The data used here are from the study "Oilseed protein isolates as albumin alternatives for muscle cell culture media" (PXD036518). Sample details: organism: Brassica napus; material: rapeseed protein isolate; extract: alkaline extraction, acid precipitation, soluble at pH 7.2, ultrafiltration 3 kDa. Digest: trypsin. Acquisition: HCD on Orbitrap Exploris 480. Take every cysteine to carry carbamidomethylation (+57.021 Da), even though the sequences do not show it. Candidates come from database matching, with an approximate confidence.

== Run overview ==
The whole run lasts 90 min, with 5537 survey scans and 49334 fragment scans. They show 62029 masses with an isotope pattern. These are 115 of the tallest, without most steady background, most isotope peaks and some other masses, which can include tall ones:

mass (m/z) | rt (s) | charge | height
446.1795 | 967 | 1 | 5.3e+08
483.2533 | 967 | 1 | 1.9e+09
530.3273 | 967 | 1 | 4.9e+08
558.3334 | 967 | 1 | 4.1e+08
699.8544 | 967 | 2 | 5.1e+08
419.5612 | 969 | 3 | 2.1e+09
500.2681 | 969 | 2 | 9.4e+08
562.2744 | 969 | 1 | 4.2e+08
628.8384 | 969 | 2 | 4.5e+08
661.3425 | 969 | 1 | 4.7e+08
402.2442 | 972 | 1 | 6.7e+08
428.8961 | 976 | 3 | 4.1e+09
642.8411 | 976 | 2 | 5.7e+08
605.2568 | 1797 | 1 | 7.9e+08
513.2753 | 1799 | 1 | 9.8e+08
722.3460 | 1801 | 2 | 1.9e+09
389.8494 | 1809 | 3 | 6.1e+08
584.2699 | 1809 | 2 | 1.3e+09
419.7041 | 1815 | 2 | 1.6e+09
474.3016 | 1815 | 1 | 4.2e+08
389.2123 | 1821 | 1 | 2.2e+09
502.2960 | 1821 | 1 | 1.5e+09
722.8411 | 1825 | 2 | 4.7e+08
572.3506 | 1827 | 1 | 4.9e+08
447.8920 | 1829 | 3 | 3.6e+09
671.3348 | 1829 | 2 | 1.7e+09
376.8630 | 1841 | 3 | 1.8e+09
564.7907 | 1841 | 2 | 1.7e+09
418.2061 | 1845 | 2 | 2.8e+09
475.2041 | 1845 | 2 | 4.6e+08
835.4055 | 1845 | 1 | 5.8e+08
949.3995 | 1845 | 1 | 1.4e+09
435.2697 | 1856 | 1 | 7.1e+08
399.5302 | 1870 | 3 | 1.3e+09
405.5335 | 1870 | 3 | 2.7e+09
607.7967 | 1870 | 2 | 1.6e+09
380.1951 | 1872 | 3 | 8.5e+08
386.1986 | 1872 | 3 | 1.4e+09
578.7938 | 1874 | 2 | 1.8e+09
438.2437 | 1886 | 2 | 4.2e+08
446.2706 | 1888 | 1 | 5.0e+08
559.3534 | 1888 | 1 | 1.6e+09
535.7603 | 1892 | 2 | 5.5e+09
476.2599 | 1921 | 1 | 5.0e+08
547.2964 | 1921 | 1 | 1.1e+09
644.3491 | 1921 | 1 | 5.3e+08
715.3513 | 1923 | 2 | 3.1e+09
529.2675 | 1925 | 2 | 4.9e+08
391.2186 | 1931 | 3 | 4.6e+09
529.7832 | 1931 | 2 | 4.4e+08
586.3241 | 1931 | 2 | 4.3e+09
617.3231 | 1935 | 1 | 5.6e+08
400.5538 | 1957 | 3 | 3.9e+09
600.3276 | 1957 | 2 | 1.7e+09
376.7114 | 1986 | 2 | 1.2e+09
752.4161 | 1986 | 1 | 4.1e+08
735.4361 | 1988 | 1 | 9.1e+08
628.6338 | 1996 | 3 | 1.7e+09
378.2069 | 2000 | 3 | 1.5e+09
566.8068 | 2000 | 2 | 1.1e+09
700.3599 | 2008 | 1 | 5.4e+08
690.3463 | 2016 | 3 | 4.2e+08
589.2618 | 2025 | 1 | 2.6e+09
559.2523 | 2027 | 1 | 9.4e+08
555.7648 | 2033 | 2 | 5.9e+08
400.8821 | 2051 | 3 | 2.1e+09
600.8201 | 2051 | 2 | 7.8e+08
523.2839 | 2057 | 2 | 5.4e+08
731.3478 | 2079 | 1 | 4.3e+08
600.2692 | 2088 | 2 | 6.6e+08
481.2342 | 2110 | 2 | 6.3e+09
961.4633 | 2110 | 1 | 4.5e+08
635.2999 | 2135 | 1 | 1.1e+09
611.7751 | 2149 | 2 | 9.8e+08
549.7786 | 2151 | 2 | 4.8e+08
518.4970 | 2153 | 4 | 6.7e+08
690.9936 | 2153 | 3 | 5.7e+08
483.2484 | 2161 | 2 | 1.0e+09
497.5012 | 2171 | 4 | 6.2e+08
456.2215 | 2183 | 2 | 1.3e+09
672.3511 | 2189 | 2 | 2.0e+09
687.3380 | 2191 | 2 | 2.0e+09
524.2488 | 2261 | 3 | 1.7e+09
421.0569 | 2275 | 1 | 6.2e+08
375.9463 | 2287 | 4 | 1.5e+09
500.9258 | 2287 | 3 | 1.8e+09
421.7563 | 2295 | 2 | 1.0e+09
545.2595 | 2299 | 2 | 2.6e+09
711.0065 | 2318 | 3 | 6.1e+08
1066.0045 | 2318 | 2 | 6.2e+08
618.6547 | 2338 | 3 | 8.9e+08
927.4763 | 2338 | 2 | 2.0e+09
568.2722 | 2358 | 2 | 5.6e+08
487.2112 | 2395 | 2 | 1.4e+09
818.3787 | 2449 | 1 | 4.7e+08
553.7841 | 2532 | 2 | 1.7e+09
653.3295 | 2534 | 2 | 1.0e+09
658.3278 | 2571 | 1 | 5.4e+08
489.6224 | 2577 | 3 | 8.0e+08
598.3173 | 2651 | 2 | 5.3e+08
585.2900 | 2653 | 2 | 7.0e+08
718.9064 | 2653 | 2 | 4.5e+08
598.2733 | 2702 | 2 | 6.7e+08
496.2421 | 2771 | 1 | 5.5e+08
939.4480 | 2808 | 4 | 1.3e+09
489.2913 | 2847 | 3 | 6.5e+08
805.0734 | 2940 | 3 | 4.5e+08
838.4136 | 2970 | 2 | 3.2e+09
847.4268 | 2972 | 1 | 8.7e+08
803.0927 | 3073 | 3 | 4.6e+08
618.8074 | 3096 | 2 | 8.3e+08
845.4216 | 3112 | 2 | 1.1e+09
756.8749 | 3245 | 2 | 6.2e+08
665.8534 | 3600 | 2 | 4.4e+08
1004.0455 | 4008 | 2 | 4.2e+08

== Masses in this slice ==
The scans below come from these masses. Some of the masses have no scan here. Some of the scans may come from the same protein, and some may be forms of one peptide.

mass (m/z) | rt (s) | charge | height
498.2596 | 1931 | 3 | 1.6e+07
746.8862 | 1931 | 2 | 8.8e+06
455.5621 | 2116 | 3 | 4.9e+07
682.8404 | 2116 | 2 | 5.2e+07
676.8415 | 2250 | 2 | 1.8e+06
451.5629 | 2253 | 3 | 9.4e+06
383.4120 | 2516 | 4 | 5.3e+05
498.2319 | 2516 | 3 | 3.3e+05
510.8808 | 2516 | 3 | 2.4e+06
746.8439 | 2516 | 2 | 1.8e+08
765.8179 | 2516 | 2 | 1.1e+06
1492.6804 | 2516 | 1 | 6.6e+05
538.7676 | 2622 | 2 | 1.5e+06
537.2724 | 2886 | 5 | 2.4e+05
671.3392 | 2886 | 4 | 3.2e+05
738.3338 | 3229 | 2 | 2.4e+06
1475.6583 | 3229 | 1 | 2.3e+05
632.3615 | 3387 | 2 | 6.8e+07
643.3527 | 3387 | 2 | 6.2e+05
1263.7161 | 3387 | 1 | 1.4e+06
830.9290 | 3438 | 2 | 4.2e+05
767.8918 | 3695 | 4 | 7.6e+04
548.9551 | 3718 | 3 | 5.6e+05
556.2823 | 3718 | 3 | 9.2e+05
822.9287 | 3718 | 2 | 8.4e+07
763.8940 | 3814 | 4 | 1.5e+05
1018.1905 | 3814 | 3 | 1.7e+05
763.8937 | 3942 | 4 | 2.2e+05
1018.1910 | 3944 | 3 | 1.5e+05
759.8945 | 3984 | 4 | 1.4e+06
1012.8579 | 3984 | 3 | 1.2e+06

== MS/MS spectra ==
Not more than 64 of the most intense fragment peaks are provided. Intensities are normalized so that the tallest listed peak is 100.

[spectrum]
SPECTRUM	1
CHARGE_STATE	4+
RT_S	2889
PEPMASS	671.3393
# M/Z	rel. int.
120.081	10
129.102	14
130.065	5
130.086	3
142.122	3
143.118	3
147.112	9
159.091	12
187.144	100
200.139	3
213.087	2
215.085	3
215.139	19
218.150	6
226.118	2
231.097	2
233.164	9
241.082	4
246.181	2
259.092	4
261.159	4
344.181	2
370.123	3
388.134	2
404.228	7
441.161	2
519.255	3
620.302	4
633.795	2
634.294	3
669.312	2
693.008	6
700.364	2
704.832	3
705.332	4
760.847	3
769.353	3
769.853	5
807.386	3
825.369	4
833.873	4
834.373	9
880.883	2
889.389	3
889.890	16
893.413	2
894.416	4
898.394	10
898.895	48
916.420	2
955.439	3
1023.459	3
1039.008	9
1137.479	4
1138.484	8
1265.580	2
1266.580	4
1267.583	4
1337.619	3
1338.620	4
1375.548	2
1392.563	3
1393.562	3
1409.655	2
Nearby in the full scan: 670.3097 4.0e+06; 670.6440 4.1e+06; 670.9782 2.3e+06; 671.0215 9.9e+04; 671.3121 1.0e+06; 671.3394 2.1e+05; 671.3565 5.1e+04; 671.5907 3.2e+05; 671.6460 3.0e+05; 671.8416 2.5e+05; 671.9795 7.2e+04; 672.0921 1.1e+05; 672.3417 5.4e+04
Sequence: LFMTLPDDEKKLWHTHEWEVK (60%)
Fragment assignments: 129.102 (y1-H2O); 159.091 (imm W); 120.081 (imm F); 233.164 (a2); 147.112 (y1); 1039.008 (y16++); 693.008 (y16+++); 261.159 (b2); 130.086 (y1-NH3); 246.181 (y2)

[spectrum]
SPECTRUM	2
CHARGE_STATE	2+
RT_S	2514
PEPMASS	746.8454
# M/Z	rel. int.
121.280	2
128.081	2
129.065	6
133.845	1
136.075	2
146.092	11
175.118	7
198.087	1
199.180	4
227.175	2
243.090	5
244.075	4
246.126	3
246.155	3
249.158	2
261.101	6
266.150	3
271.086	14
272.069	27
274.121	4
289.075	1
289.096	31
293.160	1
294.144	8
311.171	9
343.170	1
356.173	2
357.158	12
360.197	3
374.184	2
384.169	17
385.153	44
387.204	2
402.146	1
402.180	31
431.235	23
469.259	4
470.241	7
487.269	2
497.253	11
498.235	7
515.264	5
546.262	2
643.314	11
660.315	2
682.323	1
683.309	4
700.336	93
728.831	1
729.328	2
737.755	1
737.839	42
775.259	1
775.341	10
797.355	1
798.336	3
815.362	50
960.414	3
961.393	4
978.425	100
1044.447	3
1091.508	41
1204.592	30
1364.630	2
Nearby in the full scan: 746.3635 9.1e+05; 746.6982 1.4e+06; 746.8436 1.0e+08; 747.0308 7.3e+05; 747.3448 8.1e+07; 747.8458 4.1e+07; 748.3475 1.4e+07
Sequence: QCLIYDGPDANAR (99%)
Fragment assignments: 978.425 (y9); 700.336 (y7); 815.362 (y8); 385.153 (b3-NH3); 737.839 (precursor-H2O++); 1091.508 (y10); 402.180 (b3); 289.096 (b2); 1204.592 (y11); 272.069 (b2-NH3); 431.235 (y4); 384.169 (b3-H2O); 271.086 (b2-H2O); 643.314 (y6); 497.253 (b4-H2O); 775.341 (b6-H2O); 498.235 (b4-NH3); 175.118 (y1); 261.101 (a2); 515.264 (b4); 274.121 (internal-CL); 199.180 (internal-LI-CO); 961.393 (y9-NH3); 683.309 (y7-NH3); 960.414 (y9-H2O); 246.126 (internal-CL-CO); 246.155 (y2); 798.336 (y8-NH3); 360.197 (y3); 1044.447 (b9-H2O); 546.262 (y5); 227.175 (internal-LI); 387.204 (internal-CLI); 1364.630 (y12); 660.315 (b5-H2O); 136.075 (imm Y); 487.269 (a4); 374.184 (a3); 343.170 (y3-NH3); 797.355 (y8-H2O); 682.323 (y7-H2O)

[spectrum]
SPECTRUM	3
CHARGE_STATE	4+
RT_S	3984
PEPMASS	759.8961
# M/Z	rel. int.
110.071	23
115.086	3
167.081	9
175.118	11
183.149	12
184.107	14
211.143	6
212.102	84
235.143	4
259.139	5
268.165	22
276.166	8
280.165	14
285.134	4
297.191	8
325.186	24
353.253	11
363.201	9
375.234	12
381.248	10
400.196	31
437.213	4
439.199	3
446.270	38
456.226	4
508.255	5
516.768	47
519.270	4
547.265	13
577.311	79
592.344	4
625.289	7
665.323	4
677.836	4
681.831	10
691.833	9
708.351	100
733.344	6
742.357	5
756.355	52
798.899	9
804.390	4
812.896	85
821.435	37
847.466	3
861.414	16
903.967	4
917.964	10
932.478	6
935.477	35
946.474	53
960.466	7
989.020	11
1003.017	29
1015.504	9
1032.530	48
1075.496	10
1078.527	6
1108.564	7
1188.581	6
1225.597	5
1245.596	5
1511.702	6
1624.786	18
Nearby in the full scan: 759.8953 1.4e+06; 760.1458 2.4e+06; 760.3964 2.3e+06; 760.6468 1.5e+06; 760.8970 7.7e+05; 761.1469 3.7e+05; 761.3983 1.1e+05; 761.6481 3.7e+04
Sequence: VYHFWQVDLGHELPIGLPNIMMAVTR (99%)
Fragment assignments: 708.351 (y6); 812.896 (b13++); 212.102 (internal-PN); 577.311 (y5); 946.474 (b16++); 756.355 (b12++); 1032.530 (y9); 516.768 (y9++); 446.270 (y4); 821.435 (y7); 935.477 (y8); 400.196 (b3); 1003.017 (b17++); 325.186 (internal-LPN); 110.071 (imm H); 268.165 (internal-PIG); 1624.786 (b13); 184.107 (internal-PN-CO); 547.265 (b4); 375.234 (y3); 183.149 (internal-LP-CO); 175.118 (y1); 917.964 (b15++); 381.248 (internal-LPIG); 1075.496 (b8); 1015.504 (y9-NH3); 691.833 (b11++); 276.166 (y2); 1108.564 (b19++); 960.466 (b7); 211.143 (internal-LP); 932.478 (a7); 1511.702 (b12); 733.344 (b5); 1188.581 (b9); 1245.596 (b10); 259.139 (y2-NH3); 508.255 (y9-NH3++); 456.226 (internal-PNIM); 437.213 (internal-LGHE); 519.270 (a4); 285.134 (internal-HF); 235.143 (a2); 804.390 (b13-NH3++); 592.344 (internal-PIGLPN)

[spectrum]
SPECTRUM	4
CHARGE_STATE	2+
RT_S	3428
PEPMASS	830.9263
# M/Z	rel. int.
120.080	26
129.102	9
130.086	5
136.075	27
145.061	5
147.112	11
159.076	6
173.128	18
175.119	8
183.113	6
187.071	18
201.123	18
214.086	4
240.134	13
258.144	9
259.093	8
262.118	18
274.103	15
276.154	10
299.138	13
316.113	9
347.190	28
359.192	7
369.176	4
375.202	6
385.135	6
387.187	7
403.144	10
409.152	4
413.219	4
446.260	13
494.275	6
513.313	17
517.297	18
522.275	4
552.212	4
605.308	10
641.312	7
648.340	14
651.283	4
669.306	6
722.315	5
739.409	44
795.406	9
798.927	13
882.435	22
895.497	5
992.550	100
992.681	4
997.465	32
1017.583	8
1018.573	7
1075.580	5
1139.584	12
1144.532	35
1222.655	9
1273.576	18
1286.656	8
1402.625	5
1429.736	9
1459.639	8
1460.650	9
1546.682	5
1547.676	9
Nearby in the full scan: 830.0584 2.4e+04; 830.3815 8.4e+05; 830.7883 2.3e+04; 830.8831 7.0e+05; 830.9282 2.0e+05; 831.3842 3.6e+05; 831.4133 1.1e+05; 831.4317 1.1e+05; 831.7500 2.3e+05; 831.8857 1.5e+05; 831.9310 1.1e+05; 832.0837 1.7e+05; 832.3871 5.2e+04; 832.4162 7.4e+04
Sequence: GGFLFM(+15.99)PGVPEPIQR (99%)
Fragment assignments: 992.550 (y9); 739.409 (y6); 120.080 (imm F); 262.118 (b3); 513.313 (y4); 798.927 (precursor-CH4SO++); 1139.584 (y10); 605.308 (b6-CH4SO); 1222.655 (y11-CH4SO); 175.119 (y1); 1286.656 (y11); 641.312 (a6); 494.275 (a5); 375.202 (b4); 669.306 (b6); 895.497 (y8); 522.275 (b5)
Likely also present: LSGEEFDSFMAVAEK (2+, m/z 830.38): 147.112 (y1); 201.123 (b2); 258.144 (b3); 276.154 (y2); 347.190 (y3); 387.187 (b4); 446.260 (y4); 517.297 (y5); 648.340 (y6); 795.406 (y7); 882.435 (y8); 997.465 (y9); 1144.532 (y10); 1273.576 (y11); 1402.625 (y12); 1459.639 (y13)

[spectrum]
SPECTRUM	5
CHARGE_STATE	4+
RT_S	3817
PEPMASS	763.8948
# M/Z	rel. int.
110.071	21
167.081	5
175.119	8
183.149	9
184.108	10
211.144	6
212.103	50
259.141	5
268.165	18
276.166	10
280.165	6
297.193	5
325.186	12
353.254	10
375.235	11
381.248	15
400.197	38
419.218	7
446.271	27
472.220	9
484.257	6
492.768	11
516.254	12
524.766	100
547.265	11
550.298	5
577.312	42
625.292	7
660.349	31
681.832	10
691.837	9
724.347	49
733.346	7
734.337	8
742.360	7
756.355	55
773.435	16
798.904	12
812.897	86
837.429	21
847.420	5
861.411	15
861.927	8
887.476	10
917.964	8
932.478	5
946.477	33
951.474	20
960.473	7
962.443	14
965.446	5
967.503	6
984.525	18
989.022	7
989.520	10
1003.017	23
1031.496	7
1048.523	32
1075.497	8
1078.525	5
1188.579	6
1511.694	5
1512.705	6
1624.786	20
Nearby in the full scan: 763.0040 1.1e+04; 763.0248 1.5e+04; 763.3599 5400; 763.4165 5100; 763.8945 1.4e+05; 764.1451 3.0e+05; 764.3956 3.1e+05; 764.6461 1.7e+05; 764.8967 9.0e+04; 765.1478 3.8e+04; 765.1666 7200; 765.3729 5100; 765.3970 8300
Relative to scan 3, this peptide measures about 15.99 Da heavier. The peaks in common include scan 3's b15++, b16++, b17++, y1, y2, y3, y4 and y5. Shifted by that mass, divided by the ion's charge: that scan's y6 to 724.347, y7 to 837.429, y8 to 951.474, y9 to 1048.523, y9++ to 524.766.
Sequence: VYHFWQVDLGHELPIGLPNIM(+15.99)MAVTR (95%)
Fragment assignments: 524.766 (y9++); 812.897 (b13++); 756.355 (b12++); 212.103 (internal-PN); 724.347 (y6); 577.312 (y5); 400.197 (b3); 946.477 (b16++); 1048.523 (y9); 660.349 (y6-CH4SO); 446.271 (y4); 1003.017 (b17++); 110.071 (imm H); 837.429 (y7); 951.474 (y8); 1624.786 (b13); 268.165 (internal-PIG); 984.525 (y9-CH4SO); 773.435 (y7-CH4SO); 381.248 (internal-LPIG); 516.254 (y9-NH3++); 325.186 (internal-LPN); 547.265 (b4); 492.768 (y9-CH4SO++); 375.235 (y3); 276.166 (y2); 184.108 (internal-PN-CO); 887.476 (y8-CH4SO); 691.837 (b11++); 472.220 (internal-PNIM(+15.99)); 183.149 (internal-LP-CO); 1075.497 (b8); 175.119 (y1); 917.964 (b15++); 960.473 (b7); 419.218 (y7++); 733.346 (b5); 1031.496 (y9-NH3); 1188.579 (b9); 1512.705 (b12 13C); 211.144 (internal-LP); 932.478 (a7); 1511.694 (b12); 259.141 (y2-NH3)

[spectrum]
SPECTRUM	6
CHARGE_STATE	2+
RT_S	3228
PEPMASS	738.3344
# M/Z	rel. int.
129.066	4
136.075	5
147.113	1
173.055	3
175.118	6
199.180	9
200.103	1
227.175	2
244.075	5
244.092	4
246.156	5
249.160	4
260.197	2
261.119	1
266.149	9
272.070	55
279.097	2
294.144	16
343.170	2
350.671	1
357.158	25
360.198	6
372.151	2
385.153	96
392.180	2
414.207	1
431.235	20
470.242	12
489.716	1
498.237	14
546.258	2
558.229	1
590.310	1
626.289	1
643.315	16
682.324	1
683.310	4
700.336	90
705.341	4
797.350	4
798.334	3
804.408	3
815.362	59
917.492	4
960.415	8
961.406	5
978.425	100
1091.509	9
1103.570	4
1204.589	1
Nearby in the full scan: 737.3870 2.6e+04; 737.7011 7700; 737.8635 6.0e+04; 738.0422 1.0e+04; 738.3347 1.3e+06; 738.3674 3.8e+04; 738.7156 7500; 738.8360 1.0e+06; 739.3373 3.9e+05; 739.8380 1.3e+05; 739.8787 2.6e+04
Compared with scan 2, the neutral mass is about 17.02 Da lighter. Recurring here: that scan's y4, y5, y6, y7, y8, y9, y10 and y11. Moved by the same mass: that scan's b2 to 272.070, b3 to 385.153, b4 to 498.237.
Sequence: (-17.03)-QCLIYDGPDANAR (99%)
Fragment assignments: 978.425 (y9); 385.153 (b3); 700.336 (y7); 815.362 (y8); 272.070 (b2); 357.158 (a3); 431.235 (y4); 643.315 (y6); 498.237 (b4); 470.242 (a4); 1091.509 (y10); 199.180 (internal-LI-CO); 960.415 (y9-H2O); 360.198 (y3); 175.118 (y1); 246.156 (y2); 136.075 (imm Y); 244.075 (a2); 961.406 (y9-NH3); 797.350 (y8-H2O); 683.310 (y7-NH3); 798.334 (y8-NH3); 392.180 (internal-IYD); 546.258 (y5); 343.170 (y3-NH3); 227.175 (internal-LI); 279.097 (internal-YD); 682.324 (y7-H2O); 626.289 (y6-NH3); 489.716 (y9++); 350.671 (y7++); 1204.589 (y11); 414.207 (y4-NH3)
Likely also present: DGAQWLVDNTDIK (2+, m/z 737.86): 147.113 (y1); 173.055 (b2); 244.092 (b3); 260.197 (y2); 372.151 (b4); 558.229 (b5); 590.310 (y5); 705.341 (y6); 804.408 (y7); 917.492 (y8); 1103.570 (y9)

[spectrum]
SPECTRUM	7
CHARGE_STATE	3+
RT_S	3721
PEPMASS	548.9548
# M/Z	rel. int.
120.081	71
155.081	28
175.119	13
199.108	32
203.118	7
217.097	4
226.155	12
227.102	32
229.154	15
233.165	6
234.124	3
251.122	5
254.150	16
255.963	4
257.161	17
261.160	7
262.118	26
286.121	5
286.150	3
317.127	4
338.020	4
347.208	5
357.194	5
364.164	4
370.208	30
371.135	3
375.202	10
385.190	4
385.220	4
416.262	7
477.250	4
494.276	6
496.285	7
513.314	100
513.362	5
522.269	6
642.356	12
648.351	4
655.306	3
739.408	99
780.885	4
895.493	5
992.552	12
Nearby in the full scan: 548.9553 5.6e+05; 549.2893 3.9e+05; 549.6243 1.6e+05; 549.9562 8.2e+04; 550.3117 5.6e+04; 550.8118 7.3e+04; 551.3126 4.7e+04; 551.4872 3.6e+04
Compared with scan 4, the neutral mass is about 16.00 Da lighter. The peaks in common include that scan's b3, b4, b5, y1, y4, y6, y8 and y9.
Sequence: GGFLFMPGVPEPIQR (99%)
Fragment assignments: 513.314 (y4); 739.408 (y6); 120.081 (imm F); 227.102 (internal-PE); 199.108 (internal-PE-CO); 370.208 (y6++); 155.081 (internal-PG); 262.118 (b3); 257.161 (y4++); 254.150 (internal-PGV); 175.119 (y1); 642.356 (y5); 992.552 (y9); 375.202 (b4); 496.285 (y4-NH3); 261.160 (internal-FL); 416.262 (y3); 233.165 (internal-FL-CO); 494.276 (a5); 522.269 (b5); 286.121 (internal-MPG); 357.194 (b4-H2O); 895.493 (y8); 347.208 (a4); 385.190 (internal-MPGV); 286.150 (y2-NH3); 234.124 (a3)

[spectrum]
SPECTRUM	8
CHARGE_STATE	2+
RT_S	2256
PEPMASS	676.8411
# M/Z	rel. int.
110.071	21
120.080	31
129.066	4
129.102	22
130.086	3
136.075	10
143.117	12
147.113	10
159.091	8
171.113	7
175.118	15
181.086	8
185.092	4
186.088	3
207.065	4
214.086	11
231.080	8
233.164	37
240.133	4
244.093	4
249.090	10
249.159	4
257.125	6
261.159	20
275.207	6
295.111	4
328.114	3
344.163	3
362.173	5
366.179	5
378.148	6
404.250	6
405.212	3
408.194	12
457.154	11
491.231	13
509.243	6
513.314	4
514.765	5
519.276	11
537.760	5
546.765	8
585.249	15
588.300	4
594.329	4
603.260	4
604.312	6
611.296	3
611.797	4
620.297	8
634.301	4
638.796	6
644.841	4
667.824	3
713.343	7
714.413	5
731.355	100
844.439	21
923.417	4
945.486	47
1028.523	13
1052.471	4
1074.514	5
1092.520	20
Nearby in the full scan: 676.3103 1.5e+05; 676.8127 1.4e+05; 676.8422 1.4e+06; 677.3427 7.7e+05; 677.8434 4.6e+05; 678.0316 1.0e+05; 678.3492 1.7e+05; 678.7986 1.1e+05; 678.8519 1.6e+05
Sequence: LFM(+15.99)TLPDDEKK (99%)
Fragment assignments: 731.355 (y6); 945.486 (y8); 233.164 (a2); 120.080 (imm F); 129.102 (y1-H2O); 844.439 (y7); 261.159 (b2); 1092.520 (y9); 585.249 (internal-PDDEK); 491.231 (b4-H2O); 1028.523 (y9-CH4SO); 408.194 (b3); 457.154 (internal-PDDE); 519.276 (y4); 147.113 (y1); 249.090 (internal-M(+15.99)T); 620.297 (y10++); 546.765 (y9++); 231.080 (internal-M(+15.99)T-H2O); 713.343 (y6-H2O); 275.207 (y2); 404.250 (y3); 509.243 (b4); 604.312 (b5-H2O); 537.760 (y9-H2O++); 1074.514 (y9-H2O); 362.173 (internal-M(+15.99)TL); 366.179 (y6++); 514.765 (y9-CH4SO++); 644.841 (precursor-CH4SO++); 295.111 (internal-FM(+15.99)); 611.797 (y10-H2O++ 13C); 588.300 (y10-CH4SO++); 634.301 (y5); 328.114 (internal-PDD); 611.296 (y10-H2O++); 344.163 (internal-M(+15.99)TL-H2O); 130.086 (y1-NH3)

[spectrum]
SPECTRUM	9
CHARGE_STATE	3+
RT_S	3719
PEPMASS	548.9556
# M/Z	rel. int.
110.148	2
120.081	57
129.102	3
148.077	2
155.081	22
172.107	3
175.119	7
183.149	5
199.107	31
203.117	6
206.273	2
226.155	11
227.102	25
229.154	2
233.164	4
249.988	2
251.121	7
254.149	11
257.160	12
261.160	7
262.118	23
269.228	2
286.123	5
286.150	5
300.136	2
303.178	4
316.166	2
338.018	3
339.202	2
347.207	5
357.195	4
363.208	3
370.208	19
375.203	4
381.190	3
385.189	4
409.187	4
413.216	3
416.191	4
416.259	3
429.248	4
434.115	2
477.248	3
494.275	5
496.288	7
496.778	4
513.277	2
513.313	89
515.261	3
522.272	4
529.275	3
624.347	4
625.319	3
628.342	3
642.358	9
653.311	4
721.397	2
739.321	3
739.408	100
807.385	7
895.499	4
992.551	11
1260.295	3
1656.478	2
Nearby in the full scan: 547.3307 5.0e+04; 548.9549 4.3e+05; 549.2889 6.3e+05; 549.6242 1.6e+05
Same precursor as scan 7 and at about the same time. Recurring here: scan 7's y3, y4, y4++, y5, y6, y6++, y8 and y9.
Sequence: GGFLFMPGVPEPIQR (99%)
Fragment assignments: 739.408 (y6); 513.313 (y4); 120.081 (imm F); 199.107 (internal-PE-CO); 227.102 (internal-PE); 262.118 (b3); 155.081 (internal-PG); 370.208 (y6++); 257.160 (y4++); 254.149 (internal-PGV); 992.551 (y9); 642.358 (y5); 175.119 (y1); 261.160 (internal-FL); 807.385 (b8); 496.288 (y4-NH3); 347.207 (a4); 286.150 (y2-NH3); 494.275 (a5); 286.123 (internal-MPG); 624.347 (y5-H2O); 303.178 (y2); 496.778 (y9++); 375.203 (b4); 895.499 (y8); 522.272 (b5); 233.164 (internal-FL-CO); 357.195 (b4-H2O); 385.189 (internal-MPGV); 653.311 (b6); 625.319 (a6); 416.259 (y3); 339.202 (internal-PIQ); 721.397 (y6-H2O)

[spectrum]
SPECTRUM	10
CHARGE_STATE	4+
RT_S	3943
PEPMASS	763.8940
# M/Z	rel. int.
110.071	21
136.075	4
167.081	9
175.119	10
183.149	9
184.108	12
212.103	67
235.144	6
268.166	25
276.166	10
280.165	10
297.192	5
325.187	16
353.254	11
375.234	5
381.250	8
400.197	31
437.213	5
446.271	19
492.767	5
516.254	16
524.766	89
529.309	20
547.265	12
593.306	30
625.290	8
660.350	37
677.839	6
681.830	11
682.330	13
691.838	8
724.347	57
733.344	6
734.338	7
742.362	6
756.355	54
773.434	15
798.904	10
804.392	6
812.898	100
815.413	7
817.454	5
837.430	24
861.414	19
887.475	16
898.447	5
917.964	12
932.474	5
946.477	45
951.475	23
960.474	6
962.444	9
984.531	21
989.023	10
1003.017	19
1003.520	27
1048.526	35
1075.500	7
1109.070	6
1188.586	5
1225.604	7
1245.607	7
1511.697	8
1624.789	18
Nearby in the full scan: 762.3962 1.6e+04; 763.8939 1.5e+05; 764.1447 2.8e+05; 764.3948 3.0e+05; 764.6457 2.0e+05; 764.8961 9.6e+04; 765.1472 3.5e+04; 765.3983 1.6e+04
Same precursor as scan 5, but 2 min later. A modification may sit on another residue here, which would move the fragments between the two sites. The peaks in common include scan 5's y2, y3, y4, y6, y7, y8, y9 and y9++.
Sequence: VYHFWQVDLGHELPIGLPNIMM(+15.99)AVTR (98%)
Fragment assignments: 812.898 (b13++); 524.766 (y9++); 212.103 (internal-PN); 724.347 (y6); 756.355 (b12++); 946.477 (b16++); 660.350 (y6-CH4SO); 1048.526 (y9); 400.197 (b3); 593.306 (y5); 1003.520 (b17++ 13C); 268.166 (internal-PIG); 837.430 (y7); 951.475 (y8); 110.071 (imm H); 984.531 (y9-CH4SO); 529.309 (y5-CH4SO); 446.271 (y4); 1003.017 (b17++); 1624.789 (b13); 887.475 (y8-CH4SO); 516.254 (y9-NH3++); 325.187 (internal-LPN); 773.434 (y7-CH4SO); 547.265 (b4); 917.964 (b15++); 184.108 (internal-PN-CO); 276.166 (y2); 175.119 (y1); 691.838 (b11++); 381.250 (internal-LPIG); 1511.697 (b12); 1245.607 (b10); 1075.500 (b8); 960.474 (b7); 804.392 (b13-NH3++); 733.344 (b5); 235.144 (a2); 375.234 (y3); 492.767 (y9-CH4SO++); 1188.586 (b9); 437.213 (internal-LGHE); 932.474 (a7); 136.075 (imm Y)

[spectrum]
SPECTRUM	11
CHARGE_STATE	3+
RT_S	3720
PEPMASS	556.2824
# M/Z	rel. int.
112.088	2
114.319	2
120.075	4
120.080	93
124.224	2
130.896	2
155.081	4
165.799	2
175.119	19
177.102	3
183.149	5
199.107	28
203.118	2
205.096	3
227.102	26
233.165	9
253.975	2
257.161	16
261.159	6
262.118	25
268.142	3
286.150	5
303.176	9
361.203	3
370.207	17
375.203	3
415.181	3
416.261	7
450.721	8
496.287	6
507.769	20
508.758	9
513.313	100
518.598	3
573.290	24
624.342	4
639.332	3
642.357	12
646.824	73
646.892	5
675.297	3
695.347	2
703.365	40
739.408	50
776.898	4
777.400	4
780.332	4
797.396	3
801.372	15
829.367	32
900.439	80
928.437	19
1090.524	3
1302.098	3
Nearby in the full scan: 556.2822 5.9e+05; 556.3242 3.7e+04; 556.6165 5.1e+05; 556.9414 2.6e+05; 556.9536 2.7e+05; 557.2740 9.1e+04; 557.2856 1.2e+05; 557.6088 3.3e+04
Sequence: none found

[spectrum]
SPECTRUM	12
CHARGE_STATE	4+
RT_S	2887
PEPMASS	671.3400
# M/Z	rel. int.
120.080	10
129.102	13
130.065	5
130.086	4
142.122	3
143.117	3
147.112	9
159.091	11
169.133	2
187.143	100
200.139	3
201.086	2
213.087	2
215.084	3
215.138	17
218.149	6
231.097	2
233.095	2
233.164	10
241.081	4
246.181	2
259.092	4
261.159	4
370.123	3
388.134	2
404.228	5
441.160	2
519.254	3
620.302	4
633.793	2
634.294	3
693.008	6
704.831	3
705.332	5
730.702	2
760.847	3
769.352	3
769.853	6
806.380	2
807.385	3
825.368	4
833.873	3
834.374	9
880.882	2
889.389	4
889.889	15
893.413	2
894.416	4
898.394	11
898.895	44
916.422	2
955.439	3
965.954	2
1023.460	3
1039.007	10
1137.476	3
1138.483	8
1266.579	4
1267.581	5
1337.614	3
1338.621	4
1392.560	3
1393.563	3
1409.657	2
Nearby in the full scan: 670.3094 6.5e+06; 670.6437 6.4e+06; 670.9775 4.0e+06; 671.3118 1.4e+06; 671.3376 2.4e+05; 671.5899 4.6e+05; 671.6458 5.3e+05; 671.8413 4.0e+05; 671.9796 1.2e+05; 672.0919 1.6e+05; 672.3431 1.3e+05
Sequence: LFMTLPDDEKKLWHTHEWEVK (90%)
Fragment assignments: 129.102 (y1-H2O); 159.091 (imm W); 1039.007 (y16++); 233.164 (a2); 120.080 (imm F); 147.112 (y1); 693.008 (y16+++); 130.086 (y1-NH3); 261.159 (b2); 246.181 (y2); 730.702 (y17+++)

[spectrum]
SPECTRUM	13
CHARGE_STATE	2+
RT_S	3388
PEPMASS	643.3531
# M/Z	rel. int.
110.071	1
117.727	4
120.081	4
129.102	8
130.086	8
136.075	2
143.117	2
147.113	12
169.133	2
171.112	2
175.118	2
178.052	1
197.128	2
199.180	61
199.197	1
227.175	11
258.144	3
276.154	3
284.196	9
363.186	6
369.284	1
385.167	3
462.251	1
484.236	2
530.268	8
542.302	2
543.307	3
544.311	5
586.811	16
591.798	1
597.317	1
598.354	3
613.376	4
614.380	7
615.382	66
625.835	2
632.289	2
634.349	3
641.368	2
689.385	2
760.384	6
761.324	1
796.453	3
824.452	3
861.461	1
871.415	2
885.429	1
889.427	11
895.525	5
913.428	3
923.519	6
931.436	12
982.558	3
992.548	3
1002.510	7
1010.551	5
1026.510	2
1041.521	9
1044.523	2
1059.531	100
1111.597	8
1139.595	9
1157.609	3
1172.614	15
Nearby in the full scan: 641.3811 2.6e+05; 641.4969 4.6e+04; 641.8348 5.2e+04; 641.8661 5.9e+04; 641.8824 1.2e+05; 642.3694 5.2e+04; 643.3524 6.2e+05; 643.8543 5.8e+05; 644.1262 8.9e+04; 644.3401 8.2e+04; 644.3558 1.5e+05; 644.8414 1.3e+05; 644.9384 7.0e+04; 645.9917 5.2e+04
Sequence: no peptide assigned

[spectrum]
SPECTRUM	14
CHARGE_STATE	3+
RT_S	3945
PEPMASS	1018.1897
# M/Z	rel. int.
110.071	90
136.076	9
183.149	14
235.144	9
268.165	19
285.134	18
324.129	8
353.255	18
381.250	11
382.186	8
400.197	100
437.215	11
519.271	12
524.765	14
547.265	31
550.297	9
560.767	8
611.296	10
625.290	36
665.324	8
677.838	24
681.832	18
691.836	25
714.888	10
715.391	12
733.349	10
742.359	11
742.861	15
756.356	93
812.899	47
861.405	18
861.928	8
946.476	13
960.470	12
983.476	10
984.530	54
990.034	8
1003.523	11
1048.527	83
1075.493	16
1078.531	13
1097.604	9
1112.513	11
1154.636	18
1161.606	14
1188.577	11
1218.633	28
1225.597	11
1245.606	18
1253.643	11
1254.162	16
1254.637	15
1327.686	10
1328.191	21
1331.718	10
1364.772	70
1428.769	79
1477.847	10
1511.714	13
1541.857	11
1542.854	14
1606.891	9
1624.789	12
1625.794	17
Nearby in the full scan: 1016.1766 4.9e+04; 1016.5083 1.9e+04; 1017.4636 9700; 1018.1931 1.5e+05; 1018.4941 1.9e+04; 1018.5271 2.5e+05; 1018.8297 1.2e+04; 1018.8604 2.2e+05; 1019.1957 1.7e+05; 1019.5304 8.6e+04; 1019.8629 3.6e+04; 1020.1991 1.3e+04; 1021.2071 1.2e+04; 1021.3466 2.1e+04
The same neutral mass as scan 10, in a different charge state and at about the same time. A modification may sit on another residue here, which would move the fragments between the two sites. The peaks in common include scan 10's b11++, b12, b12++, b13, b13++, b16++, y9 and y9++.
Sequence: VYHFWQVDLGHELPIGLPNIM(+15.99)MAVTR (50%); VYHFWQVDLGHELPIGLPNIMM(+15.99)AVTR (45%)
Fragment assignments (top candidate): 400.197 (b3); 756.356 (b12++); 110.071 (imm H); 1048.527 (y9); 1428.769 (y13); 1364.772 (y13-CH4SO); 984.530 (y9-CH4SO); 812.899 (b13++); 547.265 (b4); 1218.633 (y11); 691.836 (b11++); 268.165 (internal-PIG); 1154.636 (y11-CH4SO); 285.134 (internal-HF); 1245.606 (b10); 861.405 (b6); 1625.794 (b13 13C); 1075.493 (b8); 1161.606 (y10); 1542.854 (y14 13C); 524.765 (y9++); 946.476 (b16++); 1511.714 (b12); 1624.789 (b13); 715.391 (y13++ 13C); 960.470 (b7); 519.271 (a4); 437.215 (internal-LGHE); 1541.857 (y14); 1188.577 (b9); 381.250 (internal-LPIG); 1253.643 (y22++); 1477.847 (y14-CH4SO); 1331.718 (y12); 714.888 (y13++); 733.349 (b5); 136.076 (imm Y); 235.144 (a2); 1606.891 (y15-CH4SO); 324.129 (internal-GHE); 382.186 (b3-H2O)

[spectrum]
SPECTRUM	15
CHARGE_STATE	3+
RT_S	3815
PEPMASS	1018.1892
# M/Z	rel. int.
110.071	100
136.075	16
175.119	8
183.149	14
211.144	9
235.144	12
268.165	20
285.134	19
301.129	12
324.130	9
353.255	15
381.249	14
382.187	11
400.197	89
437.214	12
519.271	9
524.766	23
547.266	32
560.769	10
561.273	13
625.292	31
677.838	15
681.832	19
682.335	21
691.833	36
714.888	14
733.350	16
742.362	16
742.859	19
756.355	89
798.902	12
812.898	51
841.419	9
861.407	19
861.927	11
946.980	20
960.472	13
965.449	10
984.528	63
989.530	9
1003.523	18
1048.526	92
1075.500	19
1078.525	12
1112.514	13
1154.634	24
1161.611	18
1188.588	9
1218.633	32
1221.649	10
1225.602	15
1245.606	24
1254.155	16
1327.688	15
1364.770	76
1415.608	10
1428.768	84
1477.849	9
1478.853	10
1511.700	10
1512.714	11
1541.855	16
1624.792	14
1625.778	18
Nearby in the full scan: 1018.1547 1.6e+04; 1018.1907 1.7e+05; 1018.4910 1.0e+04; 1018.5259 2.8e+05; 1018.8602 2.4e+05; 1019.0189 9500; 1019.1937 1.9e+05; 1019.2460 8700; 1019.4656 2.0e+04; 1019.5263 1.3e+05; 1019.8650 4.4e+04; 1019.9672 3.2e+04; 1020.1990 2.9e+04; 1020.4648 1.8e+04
Same neutral mass as scan 10, at another charge, but 2 min earlier. A modification may sit on another residue here, which would move the fragments between the two sites. Shared peaks include scan 10's b11++, b12, b12++, b13, b13++, y1, y9 and y9++.
Sequence: VYHFWQVDLGHELPIGLPNIM(+15.99)MAVTR (50%); VYHFWQVDLGHELPIGLPNIMM(+15.99)AVTR (45%)
Fragment assignments (top candidate): 110.071 (imm H); 1048.526 (y9); 400.197 (b3); 756.355 (b12++); 1428.768 (y13); 1364.770 (y13-CH4SO); 984.528 (y9-CH4SO); 812.898 (b13++); 691.833 (b11++); 1218.633 (y11); 547.266 (b4); 1154.634 (y11-CH4SO); 1245.606 (b10); 524.766 (y9++); 268.165 (internal-PIG); 285.134 (internal-HF); 1075.500 (b8); 861.407 (b6); 1161.611 (y10); 136.075 (imm Y); 733.350 (b5); 1541.855 (y14); 183.149 (internal-LP-CO); 1624.792 (b13); 381.249 (internal-LPIG); 714.888 (y13++); 960.472 (b7); 235.144 (a2); 437.214 (internal-LGHE); 301.129 (internal-YH); 1512.714 (b12 13C); 382.187 (b3-H2O); 1478.853 (y14-CH4SO 13C); 1511.700 (b12); 1477.849 (y14-CH4SO); 519.271 (a4); 1188.588 (b9); 324.130 (internal-GHE); 211.144 (internal-LP); 989.530 (y18++); 175.119 (y1)

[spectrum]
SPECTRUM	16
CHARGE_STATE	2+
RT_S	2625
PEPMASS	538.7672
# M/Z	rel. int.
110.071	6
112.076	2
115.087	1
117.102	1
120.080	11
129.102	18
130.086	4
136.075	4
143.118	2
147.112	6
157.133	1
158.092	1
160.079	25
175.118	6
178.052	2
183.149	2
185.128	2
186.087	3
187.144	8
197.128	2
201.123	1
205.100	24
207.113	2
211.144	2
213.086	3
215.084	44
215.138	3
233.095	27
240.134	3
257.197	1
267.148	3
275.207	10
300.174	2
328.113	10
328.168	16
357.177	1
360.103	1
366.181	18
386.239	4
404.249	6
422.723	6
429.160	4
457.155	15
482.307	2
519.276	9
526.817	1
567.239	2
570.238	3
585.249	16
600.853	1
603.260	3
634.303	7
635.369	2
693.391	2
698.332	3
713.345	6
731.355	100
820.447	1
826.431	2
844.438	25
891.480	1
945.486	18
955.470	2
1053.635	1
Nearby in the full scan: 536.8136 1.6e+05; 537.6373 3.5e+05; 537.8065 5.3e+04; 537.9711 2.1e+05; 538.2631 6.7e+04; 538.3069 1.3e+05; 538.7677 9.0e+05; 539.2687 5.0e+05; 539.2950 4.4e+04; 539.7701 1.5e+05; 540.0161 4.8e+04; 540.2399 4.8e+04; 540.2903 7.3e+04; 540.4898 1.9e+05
Against scan 8, the neutral mass is about 276.15 Da lighter. Recurring here: scan 8's y2, y3, y4, y5, y6, y6++, y7 and y8. Moved by the same mass: that scan's b4 to 233.095 (b2 here).
Sequence: MTLPDDEKK (99%)
Fragment assignments: 731.355 (y6); 215.084 (b2-H2O); 233.095 (b2); 844.438 (y7); 205.100 (a2); 366.181 (y6++); 129.102 (y1-H2O); 945.486 (y8); 585.249 (internal-PDDEK); 328.168 (b3-H2O); 457.155 (internal-PDDE); 275.207 (y2); 328.113 (internal-PDD); 519.276 (y4); 187.144 (internal-TL-CO); 634.303 (y5); 147.112 (y1); 404.249 (y3); 422.723 (y7++); 713.345 (y6-H2O); 130.086 (y1-NH3); 386.239 (y3-H2O); 213.086 (internal-PD); 215.138 (internal-TL); 826.431 (y7-H2O); 197.128 (internal-TL-H2O); 183.149 (internal-LP-CO); 211.144 (internal-LP); 257.197 (y2-H2O); 357.177 (y6-H2O++); 360.103 (internal-DDE)

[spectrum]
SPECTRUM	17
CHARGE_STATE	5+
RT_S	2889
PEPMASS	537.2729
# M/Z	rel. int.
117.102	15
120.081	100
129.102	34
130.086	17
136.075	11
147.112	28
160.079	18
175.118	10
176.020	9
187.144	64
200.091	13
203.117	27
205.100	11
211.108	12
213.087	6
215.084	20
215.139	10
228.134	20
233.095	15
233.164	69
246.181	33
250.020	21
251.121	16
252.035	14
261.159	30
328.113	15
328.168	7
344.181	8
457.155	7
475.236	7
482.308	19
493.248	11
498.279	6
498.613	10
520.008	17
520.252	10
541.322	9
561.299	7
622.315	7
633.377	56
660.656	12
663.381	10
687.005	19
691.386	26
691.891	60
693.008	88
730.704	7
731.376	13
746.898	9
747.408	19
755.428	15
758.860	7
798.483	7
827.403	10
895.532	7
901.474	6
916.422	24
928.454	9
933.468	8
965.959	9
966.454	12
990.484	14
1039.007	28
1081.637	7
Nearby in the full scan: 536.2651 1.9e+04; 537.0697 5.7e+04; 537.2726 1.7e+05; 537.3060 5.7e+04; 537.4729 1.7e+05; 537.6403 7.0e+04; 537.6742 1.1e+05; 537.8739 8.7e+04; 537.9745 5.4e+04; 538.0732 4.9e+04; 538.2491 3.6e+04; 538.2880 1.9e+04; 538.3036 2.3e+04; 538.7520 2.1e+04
The same neutral mass as scan 12, in a different charge state and at about the same time. Shared peaks include scan 12's b2, y1, y2, y16++, y16+++ and y17+++.
Sequence: LFMTLPDDEKKLWHTHEWEVK (99%)
Fragment assignments: 120.081 (imm F); 693.008 (y16+++); 233.164 (a2); 129.102 (y1-H2O); 246.181 (y2); 261.159 (b2); 1039.007 (y16++); 147.112 (y1); 130.086 (y1-NH3); 328.113 (internal-PDD); 990.484 (y15++); 660.656 (y15+++); 493.248 (b4); 827.403 (y6); 928.454 (y7); 622.315 (y14+++); 475.236 (b4-H2O); 457.155 (internal-PDDE); 561.299 (y4); 730.704 (y17+++)

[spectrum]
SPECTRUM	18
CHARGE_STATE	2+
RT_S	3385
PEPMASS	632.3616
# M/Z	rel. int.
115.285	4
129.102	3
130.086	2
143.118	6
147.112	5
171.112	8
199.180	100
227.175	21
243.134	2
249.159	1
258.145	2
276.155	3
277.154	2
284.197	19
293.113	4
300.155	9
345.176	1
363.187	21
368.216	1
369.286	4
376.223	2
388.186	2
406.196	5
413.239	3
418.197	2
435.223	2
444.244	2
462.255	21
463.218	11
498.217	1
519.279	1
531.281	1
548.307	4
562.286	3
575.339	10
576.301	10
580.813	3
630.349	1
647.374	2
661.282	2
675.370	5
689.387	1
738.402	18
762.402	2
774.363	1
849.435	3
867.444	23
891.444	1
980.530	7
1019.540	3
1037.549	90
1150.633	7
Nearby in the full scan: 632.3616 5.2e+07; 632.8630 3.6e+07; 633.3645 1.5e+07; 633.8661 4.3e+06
Sequence: LIGLEYIVSEK (95%)
Fragment assignments: 199.180 (a2); 1037.549 (y9); 867.444 (y7); 462.255 (y4); 227.175 (b2); 363.187 (y3); 284.197 (b3); 738.402 (y6); 463.218 (internal-GLEY); 575.339 (y5); 300.155 (internal-GLE); 171.112 (internal-IG); 1150.633 (y10); 980.530 (y8); 143.118 (internal-IG-CO); 406.196 (internal-LEY); 147.112 (y1); 293.113 (internal-EY); 1019.540 (y9-H2O); 276.155 (y2); 413.239 (internal-IGLE); 129.102 (y1-H2O); 849.435 (y7-H2O); 277.154 (internal-YI); 258.145 (y2-H2O); 388.186 (internal-LEY-H2O); 444.244 (y4-H2O); 243.134 (internal-LE); 376.223 (internal-YIV); 130.086 (y1-NH3); 249.159 (internal-YI-CO); 689.387 (b6); 345.176 (y3-H2O); 519.279 (y9++)

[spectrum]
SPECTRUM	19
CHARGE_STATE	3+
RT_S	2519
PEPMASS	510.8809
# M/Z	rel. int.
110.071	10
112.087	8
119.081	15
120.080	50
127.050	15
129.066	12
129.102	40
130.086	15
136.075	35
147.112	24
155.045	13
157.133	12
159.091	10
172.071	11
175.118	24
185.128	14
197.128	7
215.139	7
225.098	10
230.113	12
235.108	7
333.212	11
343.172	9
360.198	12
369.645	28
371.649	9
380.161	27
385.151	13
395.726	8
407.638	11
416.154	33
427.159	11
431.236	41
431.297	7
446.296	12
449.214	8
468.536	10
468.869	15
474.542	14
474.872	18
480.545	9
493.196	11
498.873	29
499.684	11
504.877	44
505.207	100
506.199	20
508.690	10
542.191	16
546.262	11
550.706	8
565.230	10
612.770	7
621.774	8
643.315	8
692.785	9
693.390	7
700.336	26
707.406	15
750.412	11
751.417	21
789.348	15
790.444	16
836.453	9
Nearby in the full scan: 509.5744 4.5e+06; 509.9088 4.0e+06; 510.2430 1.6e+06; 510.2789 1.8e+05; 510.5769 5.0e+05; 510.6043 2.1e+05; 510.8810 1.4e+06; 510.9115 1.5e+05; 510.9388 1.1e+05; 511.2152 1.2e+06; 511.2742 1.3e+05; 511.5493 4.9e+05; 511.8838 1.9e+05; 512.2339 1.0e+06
Against scan 2, this peptide measures about 37.94 Da heavier. Recurring here: scan 2's y1, y3, y4, y5, y6 and y7.
Sequence: QCLIYDGPDANAR + a calcium ion in place of two protons (+37.947 Da) (site open) (90%)
Fragment assignments: 505.207 (precursor-NH3+++); 504.877 (precursor-H2O+++); 431.236 (y4); 136.075 (imm Y); 700.336 (y7); 175.118 (y1); 385.151 (b3-NH3); 360.198 (y3); 427.159 (y8++); 546.262 (y5); 499.684 (y9-H2O++); 508.690 (y9++); 565.230 (y10++); 343.172 (y3-NH3); 692.785 (y12-H2O++); 621.774 (y11++); 112.087 (imm R-NH3); 643.315 (y6); 612.770 (y11-H2O++)

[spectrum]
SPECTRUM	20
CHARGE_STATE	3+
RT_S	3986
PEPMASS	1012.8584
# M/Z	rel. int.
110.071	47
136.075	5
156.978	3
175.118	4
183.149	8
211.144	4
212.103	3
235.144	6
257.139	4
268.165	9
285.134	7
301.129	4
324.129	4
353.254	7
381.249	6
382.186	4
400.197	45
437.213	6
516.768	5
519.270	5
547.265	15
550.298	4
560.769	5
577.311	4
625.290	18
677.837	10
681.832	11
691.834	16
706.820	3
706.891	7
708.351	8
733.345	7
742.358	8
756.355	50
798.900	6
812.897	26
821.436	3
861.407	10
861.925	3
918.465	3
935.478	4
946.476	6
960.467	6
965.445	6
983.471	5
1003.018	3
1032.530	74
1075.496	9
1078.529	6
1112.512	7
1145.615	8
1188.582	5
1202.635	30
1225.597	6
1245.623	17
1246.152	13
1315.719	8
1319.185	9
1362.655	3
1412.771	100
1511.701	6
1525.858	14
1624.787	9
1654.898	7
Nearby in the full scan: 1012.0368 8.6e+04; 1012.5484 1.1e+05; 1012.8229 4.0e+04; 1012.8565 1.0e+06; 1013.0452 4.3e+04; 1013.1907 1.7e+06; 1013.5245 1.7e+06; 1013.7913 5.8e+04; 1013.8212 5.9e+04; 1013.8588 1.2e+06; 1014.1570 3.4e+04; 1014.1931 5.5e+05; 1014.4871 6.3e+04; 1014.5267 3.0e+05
The same neutral mass as scan 3, in a different charge state and at about the same time. Shared peaks include scan 3's b17++, y1, y5, y6, y7, y8, y9 and y9++.
Sequence: VYHFWQVDLGHELPIGLPNIMMAVTR (99%)
Fragment assignments: 1412.771 (y13); 1032.530 (y9); 756.355 (b12++); 110.071 (imm H); 400.197 (b3); 1202.635 (y11); 812.897 (b13++); 691.834 (b11++); 547.265 (b4); 1525.858 (y14); 861.407 (b6); 1624.787 (b13); 1075.496 (b8); 1319.185 (y23++); 268.165 (internal-PIG); 708.351 (y6); 1315.719 (y12); 1145.615 (y10); 183.149 (internal-LP-CO); 706.891 (y13++); 285.134 (internal-HF); 1654.898 (y15); 733.345 (b5); 381.249 (internal-LPIG); 1511.701 (b12); 235.144 (a2); 960.467 (b7); 946.476 (b16++); 437.213 (internal-LGHE); 136.075 (imm Y); 516.768 (y9++); 519.270 (a4); 1188.582 (b9); 577.311 (y5); 301.129 (internal-YH); 935.478 (y8); 324.129 (internal-GHE); 382.186 (b3-H2O); 257.139 (internal-HF-CO); 175.118 (y1); 211.144 (internal-LP); 212.103 (internal-PN); 821.436 (y7); 1003.018 (b17++)

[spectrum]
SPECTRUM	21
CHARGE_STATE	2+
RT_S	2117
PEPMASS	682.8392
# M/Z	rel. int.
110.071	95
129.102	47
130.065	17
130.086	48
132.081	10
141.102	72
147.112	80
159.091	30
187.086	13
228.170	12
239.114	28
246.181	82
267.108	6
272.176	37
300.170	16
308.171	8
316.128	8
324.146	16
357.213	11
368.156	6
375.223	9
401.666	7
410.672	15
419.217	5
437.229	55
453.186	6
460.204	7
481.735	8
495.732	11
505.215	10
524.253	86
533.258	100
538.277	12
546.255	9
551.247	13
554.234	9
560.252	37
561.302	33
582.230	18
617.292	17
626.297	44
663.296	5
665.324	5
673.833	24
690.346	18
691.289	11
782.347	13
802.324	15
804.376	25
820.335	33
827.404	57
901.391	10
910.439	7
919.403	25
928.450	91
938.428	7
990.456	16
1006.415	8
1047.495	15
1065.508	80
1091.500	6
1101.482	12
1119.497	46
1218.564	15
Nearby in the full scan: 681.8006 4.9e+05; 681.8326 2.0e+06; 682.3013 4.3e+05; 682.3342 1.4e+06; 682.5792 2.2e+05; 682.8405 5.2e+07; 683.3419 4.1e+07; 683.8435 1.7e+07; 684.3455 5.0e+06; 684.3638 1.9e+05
Against scan 17, this peptide measures about 1317.66 Da lighter. Recurring here: that scan's y1, y2, y4, y6 and y7.
Sequence: LWHTHEWEVK (99%)
Fragment assignments: 533.258 (y8++); 110.071 (imm H); 928.450 (y7); 524.253 (y8-H2O++); 246.181 (y2); 1065.508 (y8); 147.112 (y1); 827.404 (y6); 437.229 (b3); 130.086 (y1-NH3); 129.102 (y1-H2O); 1119.497 (b8); 626.297 (y9++); 272.176 (a2); 560.252 (b8++); 561.302 (y4); 159.091 (imm W); 239.114 (internal-HT); 804.376 (b6); 673.833 (precursor-H2O++); 582.230 (internal-HEWE); 690.346 (y5); 617.292 (y9-H2O++); 324.146 (internal-WH); 300.170 (b2); 990.456 (b7); 1047.495 (y8-H2O); 1218.564 (b9); 551.247 (b8-H2O++); 228.170 (y2-H2O); 538.277 (b4); 1101.482 (b8-H2O); 495.732 (b7++); 357.213 (y3-H2O); 505.215 (internal-HTHE); 554.234 (internal-THEW); 375.223 (y3); 316.128 (internal-EW); 910.439 (y7-H2O); 368.156 (internal-THE); 267.108 (internal-HE); 1091.500 (a8); 453.186 (internal-HEW); 419.217 (b3-H2O)

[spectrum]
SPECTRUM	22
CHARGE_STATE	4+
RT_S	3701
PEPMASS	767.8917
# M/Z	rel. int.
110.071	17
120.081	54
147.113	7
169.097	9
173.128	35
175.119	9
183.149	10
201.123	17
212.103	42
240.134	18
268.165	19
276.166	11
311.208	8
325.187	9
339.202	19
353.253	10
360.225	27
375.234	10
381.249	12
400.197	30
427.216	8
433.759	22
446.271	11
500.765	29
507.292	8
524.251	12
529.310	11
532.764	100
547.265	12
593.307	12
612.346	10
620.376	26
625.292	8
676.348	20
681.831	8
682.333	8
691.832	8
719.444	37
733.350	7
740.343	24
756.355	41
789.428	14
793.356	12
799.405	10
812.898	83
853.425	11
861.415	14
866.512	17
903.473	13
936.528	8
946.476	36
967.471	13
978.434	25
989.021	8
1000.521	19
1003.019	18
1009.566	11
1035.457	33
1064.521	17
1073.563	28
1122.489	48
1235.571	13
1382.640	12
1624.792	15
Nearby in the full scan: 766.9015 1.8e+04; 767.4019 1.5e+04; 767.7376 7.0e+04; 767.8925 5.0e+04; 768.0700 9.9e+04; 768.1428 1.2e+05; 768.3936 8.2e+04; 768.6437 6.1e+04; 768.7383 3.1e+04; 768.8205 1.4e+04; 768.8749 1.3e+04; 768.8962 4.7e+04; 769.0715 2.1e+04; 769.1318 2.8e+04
Relative to scan 5, the neutral mass is about 15.99 Da heavier. The peaks in common include that scan's b13, b13++, b16++, b17++, y1, y2, y3 and y4. Moved by the same mass, divided by the ion's charge: scan 5's y5 to 593.307, y6 to 740.343, y7 to 853.425, y7++ to 427.216, y8 to 967.471.
Sequence: VYHFWQVDLGHELPIGLPNIM(+15.99)M(+15.99)AVTR (99%)
Fragment assignments: 532.764 (y9++); 812.898 (b13++); 120.081 (imm F); 212.103 (internal-PN); 756.355 (b12++); 946.476 (b16++); 173.128 (internal-VT-CO); 400.197 (b3); 500.765 (y9-CH4SO++); 740.343 (y6); 676.348 (y6-CH4SO); 268.165 (internal-PIG); 1000.521 (y9-CH4SO); 1003.019 (b17++); 1064.521 (y9); 201.123 (internal-VT); 110.071 (imm H); 1624.792 (b13); 789.428 (y7-CH4SO); 967.471 (y8); 903.473 (y16-H2O++); 524.251 (y9-NH3++); 593.307 (y5); 547.265 (b4); 381.249 (internal-LPIG); 276.166 (y2); 529.310 (y5-CH4SO); 446.271 (y4); 853.425 (y7); 375.234 (y3); 325.187 (internal-LPN); 175.119 (y1); 427.216 (y7++); 989.021 (y18-NH3++); 691.832 (b11++); 733.350 (b5)

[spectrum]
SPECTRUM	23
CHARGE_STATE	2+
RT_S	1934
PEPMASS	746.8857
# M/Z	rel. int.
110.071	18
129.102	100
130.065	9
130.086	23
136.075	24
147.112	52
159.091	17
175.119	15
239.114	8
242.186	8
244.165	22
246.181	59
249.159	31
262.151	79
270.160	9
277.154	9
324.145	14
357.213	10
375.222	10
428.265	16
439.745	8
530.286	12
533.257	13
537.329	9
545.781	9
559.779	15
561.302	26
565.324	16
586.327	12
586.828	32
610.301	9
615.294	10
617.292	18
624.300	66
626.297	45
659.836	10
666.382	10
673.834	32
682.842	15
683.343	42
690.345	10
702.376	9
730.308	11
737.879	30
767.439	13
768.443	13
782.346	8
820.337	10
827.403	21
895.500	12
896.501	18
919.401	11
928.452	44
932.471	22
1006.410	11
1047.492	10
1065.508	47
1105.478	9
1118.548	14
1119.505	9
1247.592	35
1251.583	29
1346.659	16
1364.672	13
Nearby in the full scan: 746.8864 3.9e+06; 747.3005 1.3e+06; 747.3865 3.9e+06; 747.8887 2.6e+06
Compared with scan 21, the neutral mass is about 128.09 Da heavier. Shared peaks include that scan's y3, y4, y5, y6, y7, y8, y8++ and y9++. Shifted by that mass, divided by the ion's charge: scan 21's b2 to 428.265 (b3 here), b3 to 565.324 (b4 here), b6 to 932.471 (b7 here), b7 to 1118.548 (b8 here), b7++ to 559.779 (b8++ here).
Sequence: KLWHTHEWEVK (99%)
Fragment assignments: 129.102 (y1-H2O); 624.300 (b9++); 246.181 (y2); 147.112 (y1); 1065.508 (y8); 626.297 (y9++); 928.452 (y7); 1247.592 (b9); 673.834 (b10++); 737.879 (precursor-H2O++); 1251.583 (y9); 561.302 (y4); 130.086 (y1-NH3); 932.471 (b7); 827.403 (y6); 110.071 (imm H); 617.292 (y9-H2O++); 159.091 (imm W); 565.324 (b4); 1346.659 (b10); 428.265 (b3); 682.842 (y10++); 559.779 (b8++); 1118.548 (b8); 324.145 (internal-WH); 1364.672 (y10); 533.257 (y8++); 615.294 (b9-H2O++); 357.213 (y3-H2O); 375.222 (y3); 690.345 (y5); 1047.492 (y8-H2O); 537.329 (a4); 239.114 (internal-HT); 242.186 (b2)

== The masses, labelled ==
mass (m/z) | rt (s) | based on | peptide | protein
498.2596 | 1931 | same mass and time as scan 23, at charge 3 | KLWHTHEWEVK | BnaC05g03600D protein (A0A078FAS4)
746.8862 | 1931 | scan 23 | KLWHTHEWEVK | BnaC05g03600D protein (A0A078FAS4)
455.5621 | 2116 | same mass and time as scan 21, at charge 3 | LWHTHEWEVK | BnaC05g03600D protein (A0A078FAS4)
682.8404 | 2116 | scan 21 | LWHTHEWEVK | BnaC05g03600D protein (A0A078FAS4)
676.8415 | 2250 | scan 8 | LFM(+15.99)TLPDDEKK | BnaC05g03600D protein (A0A078FAS4)
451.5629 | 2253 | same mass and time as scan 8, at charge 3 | LFM(+15.99)TLPDDEKK | BnaC05g03600D protein (A0A078FAS4)
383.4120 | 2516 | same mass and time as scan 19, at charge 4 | QCLIYDGPDANAR with a calcium ion in place of two protons (+37.947 Da); the site is not settled | BnaC05g03600D protein (A0A078FAS4)
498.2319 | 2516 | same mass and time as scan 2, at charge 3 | QCLIYDGPDANAR | BnaC05g03600D protein (A0A078FAS4)
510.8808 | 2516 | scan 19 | QCLIYDGPDANAR, carrying a calcium ion in place of two protons (+37.947 Da) at an undetermined site | BnaC05g03600D protein (A0A078FAS4)
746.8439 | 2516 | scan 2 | QCLIYDGPDANAR | BnaC05g03600D protein (A0A078FAS4)
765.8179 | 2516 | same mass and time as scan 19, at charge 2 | QCLIYDGPDANAR, carrying a calcium ion in place of two protons (+37.947 Da) at an undetermined site | BnaC05g03600D protein (A0A078FAS4)
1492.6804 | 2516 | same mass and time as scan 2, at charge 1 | QCLIYDGPDANAR | BnaC05g03600D protein (A0A078FAS4)
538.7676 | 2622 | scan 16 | MTLPDDEKK | BnaC05g03600D protein (A0A078FAS4)
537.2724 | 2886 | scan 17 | LFMTLPDDEKKLWHTHEWEVK | BnaC05g03600D protein (A0A078FAS4)
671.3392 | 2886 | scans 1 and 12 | LFMTLPDDEKKLWHTHEWEVK | BnaC05g03600D protein (A0A078FAS4)
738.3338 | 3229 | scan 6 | (-17.03)-QCLIYDGPDANAR | BnaC05g03600D protein (A0A078FAS4)
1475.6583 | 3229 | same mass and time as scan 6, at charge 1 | (-17.03)-QCLIYDGPDANAR | BnaC05g03600D protein (A0A078FAS4)
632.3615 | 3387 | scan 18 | LIGLEYIVSEK | BnaC05g03600D protein (A0A078FAS4)
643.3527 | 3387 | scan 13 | not assigned | -
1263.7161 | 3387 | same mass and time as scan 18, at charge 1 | LIGLEYIVSEK | BnaC05g03600D protein (A0A078FAS4)
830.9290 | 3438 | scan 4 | GGFLFM(+15.99)PGVPEPIQR | BnaC05g03600D protein (A0A078FAS4)
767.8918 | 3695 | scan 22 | VYHFWQVDLGHELPIGLPNIM(+15.99)M(+15.99)AVTR | BnaC05g03600D protein (A0A078FAS4)
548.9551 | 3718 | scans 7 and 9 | GGFLFMPGVPEPIQR | BnaC05g03600D protein (A0A078FAS4)
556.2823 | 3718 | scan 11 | not assigned | -
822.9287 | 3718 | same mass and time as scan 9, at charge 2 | GGFLFMPGVPEPIQR | BnaC05g03600D protein (A0A078FAS4)
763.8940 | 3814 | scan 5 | VYHFWQVDLGHELPIGLPNIM(+15.99)MAVTR | BnaC05g03600D protein (A0A078FAS4)
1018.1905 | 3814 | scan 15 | VYHFWQVDLGHELPIGLPNIM(+15.99)MAVTR (site uncertain) | BnaC05g03600D protein (A0A078FAS4)
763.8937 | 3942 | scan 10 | VYHFWQVDLGHELPIGLPNIMM(+15.99)AVTR | BnaC05g03600D protein (A0A078FAS4)
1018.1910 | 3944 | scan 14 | VYHFWQVDLGHELPIGLPNIM(+15.99)MAVTR (site uncertain) | BnaC05g03600D protein (A0A078FAS4)
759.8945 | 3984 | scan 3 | VYHFWQVDLGHELPIGLPNIMMAVTR | BnaC05g03600D protein (A0A078FAS4)
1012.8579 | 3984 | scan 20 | VYHFWQVDLGHELPIGLPNIMMAVTR | BnaC05g03600D protein (A0A078FAS4)

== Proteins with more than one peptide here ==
- Scans 2, 3, 4, 5, 6, 7, 8, 9, 10, 12, 14, 15, 16, 17, 18, 19, 20, 21, 22 and 23: 9 peptides of BnaC05g03600D protein (BnaC05g03600D, A0A078FAS4). These scans cover residues 76-135 and 148-173 of its 241 residues. Scan 1 may belong here too.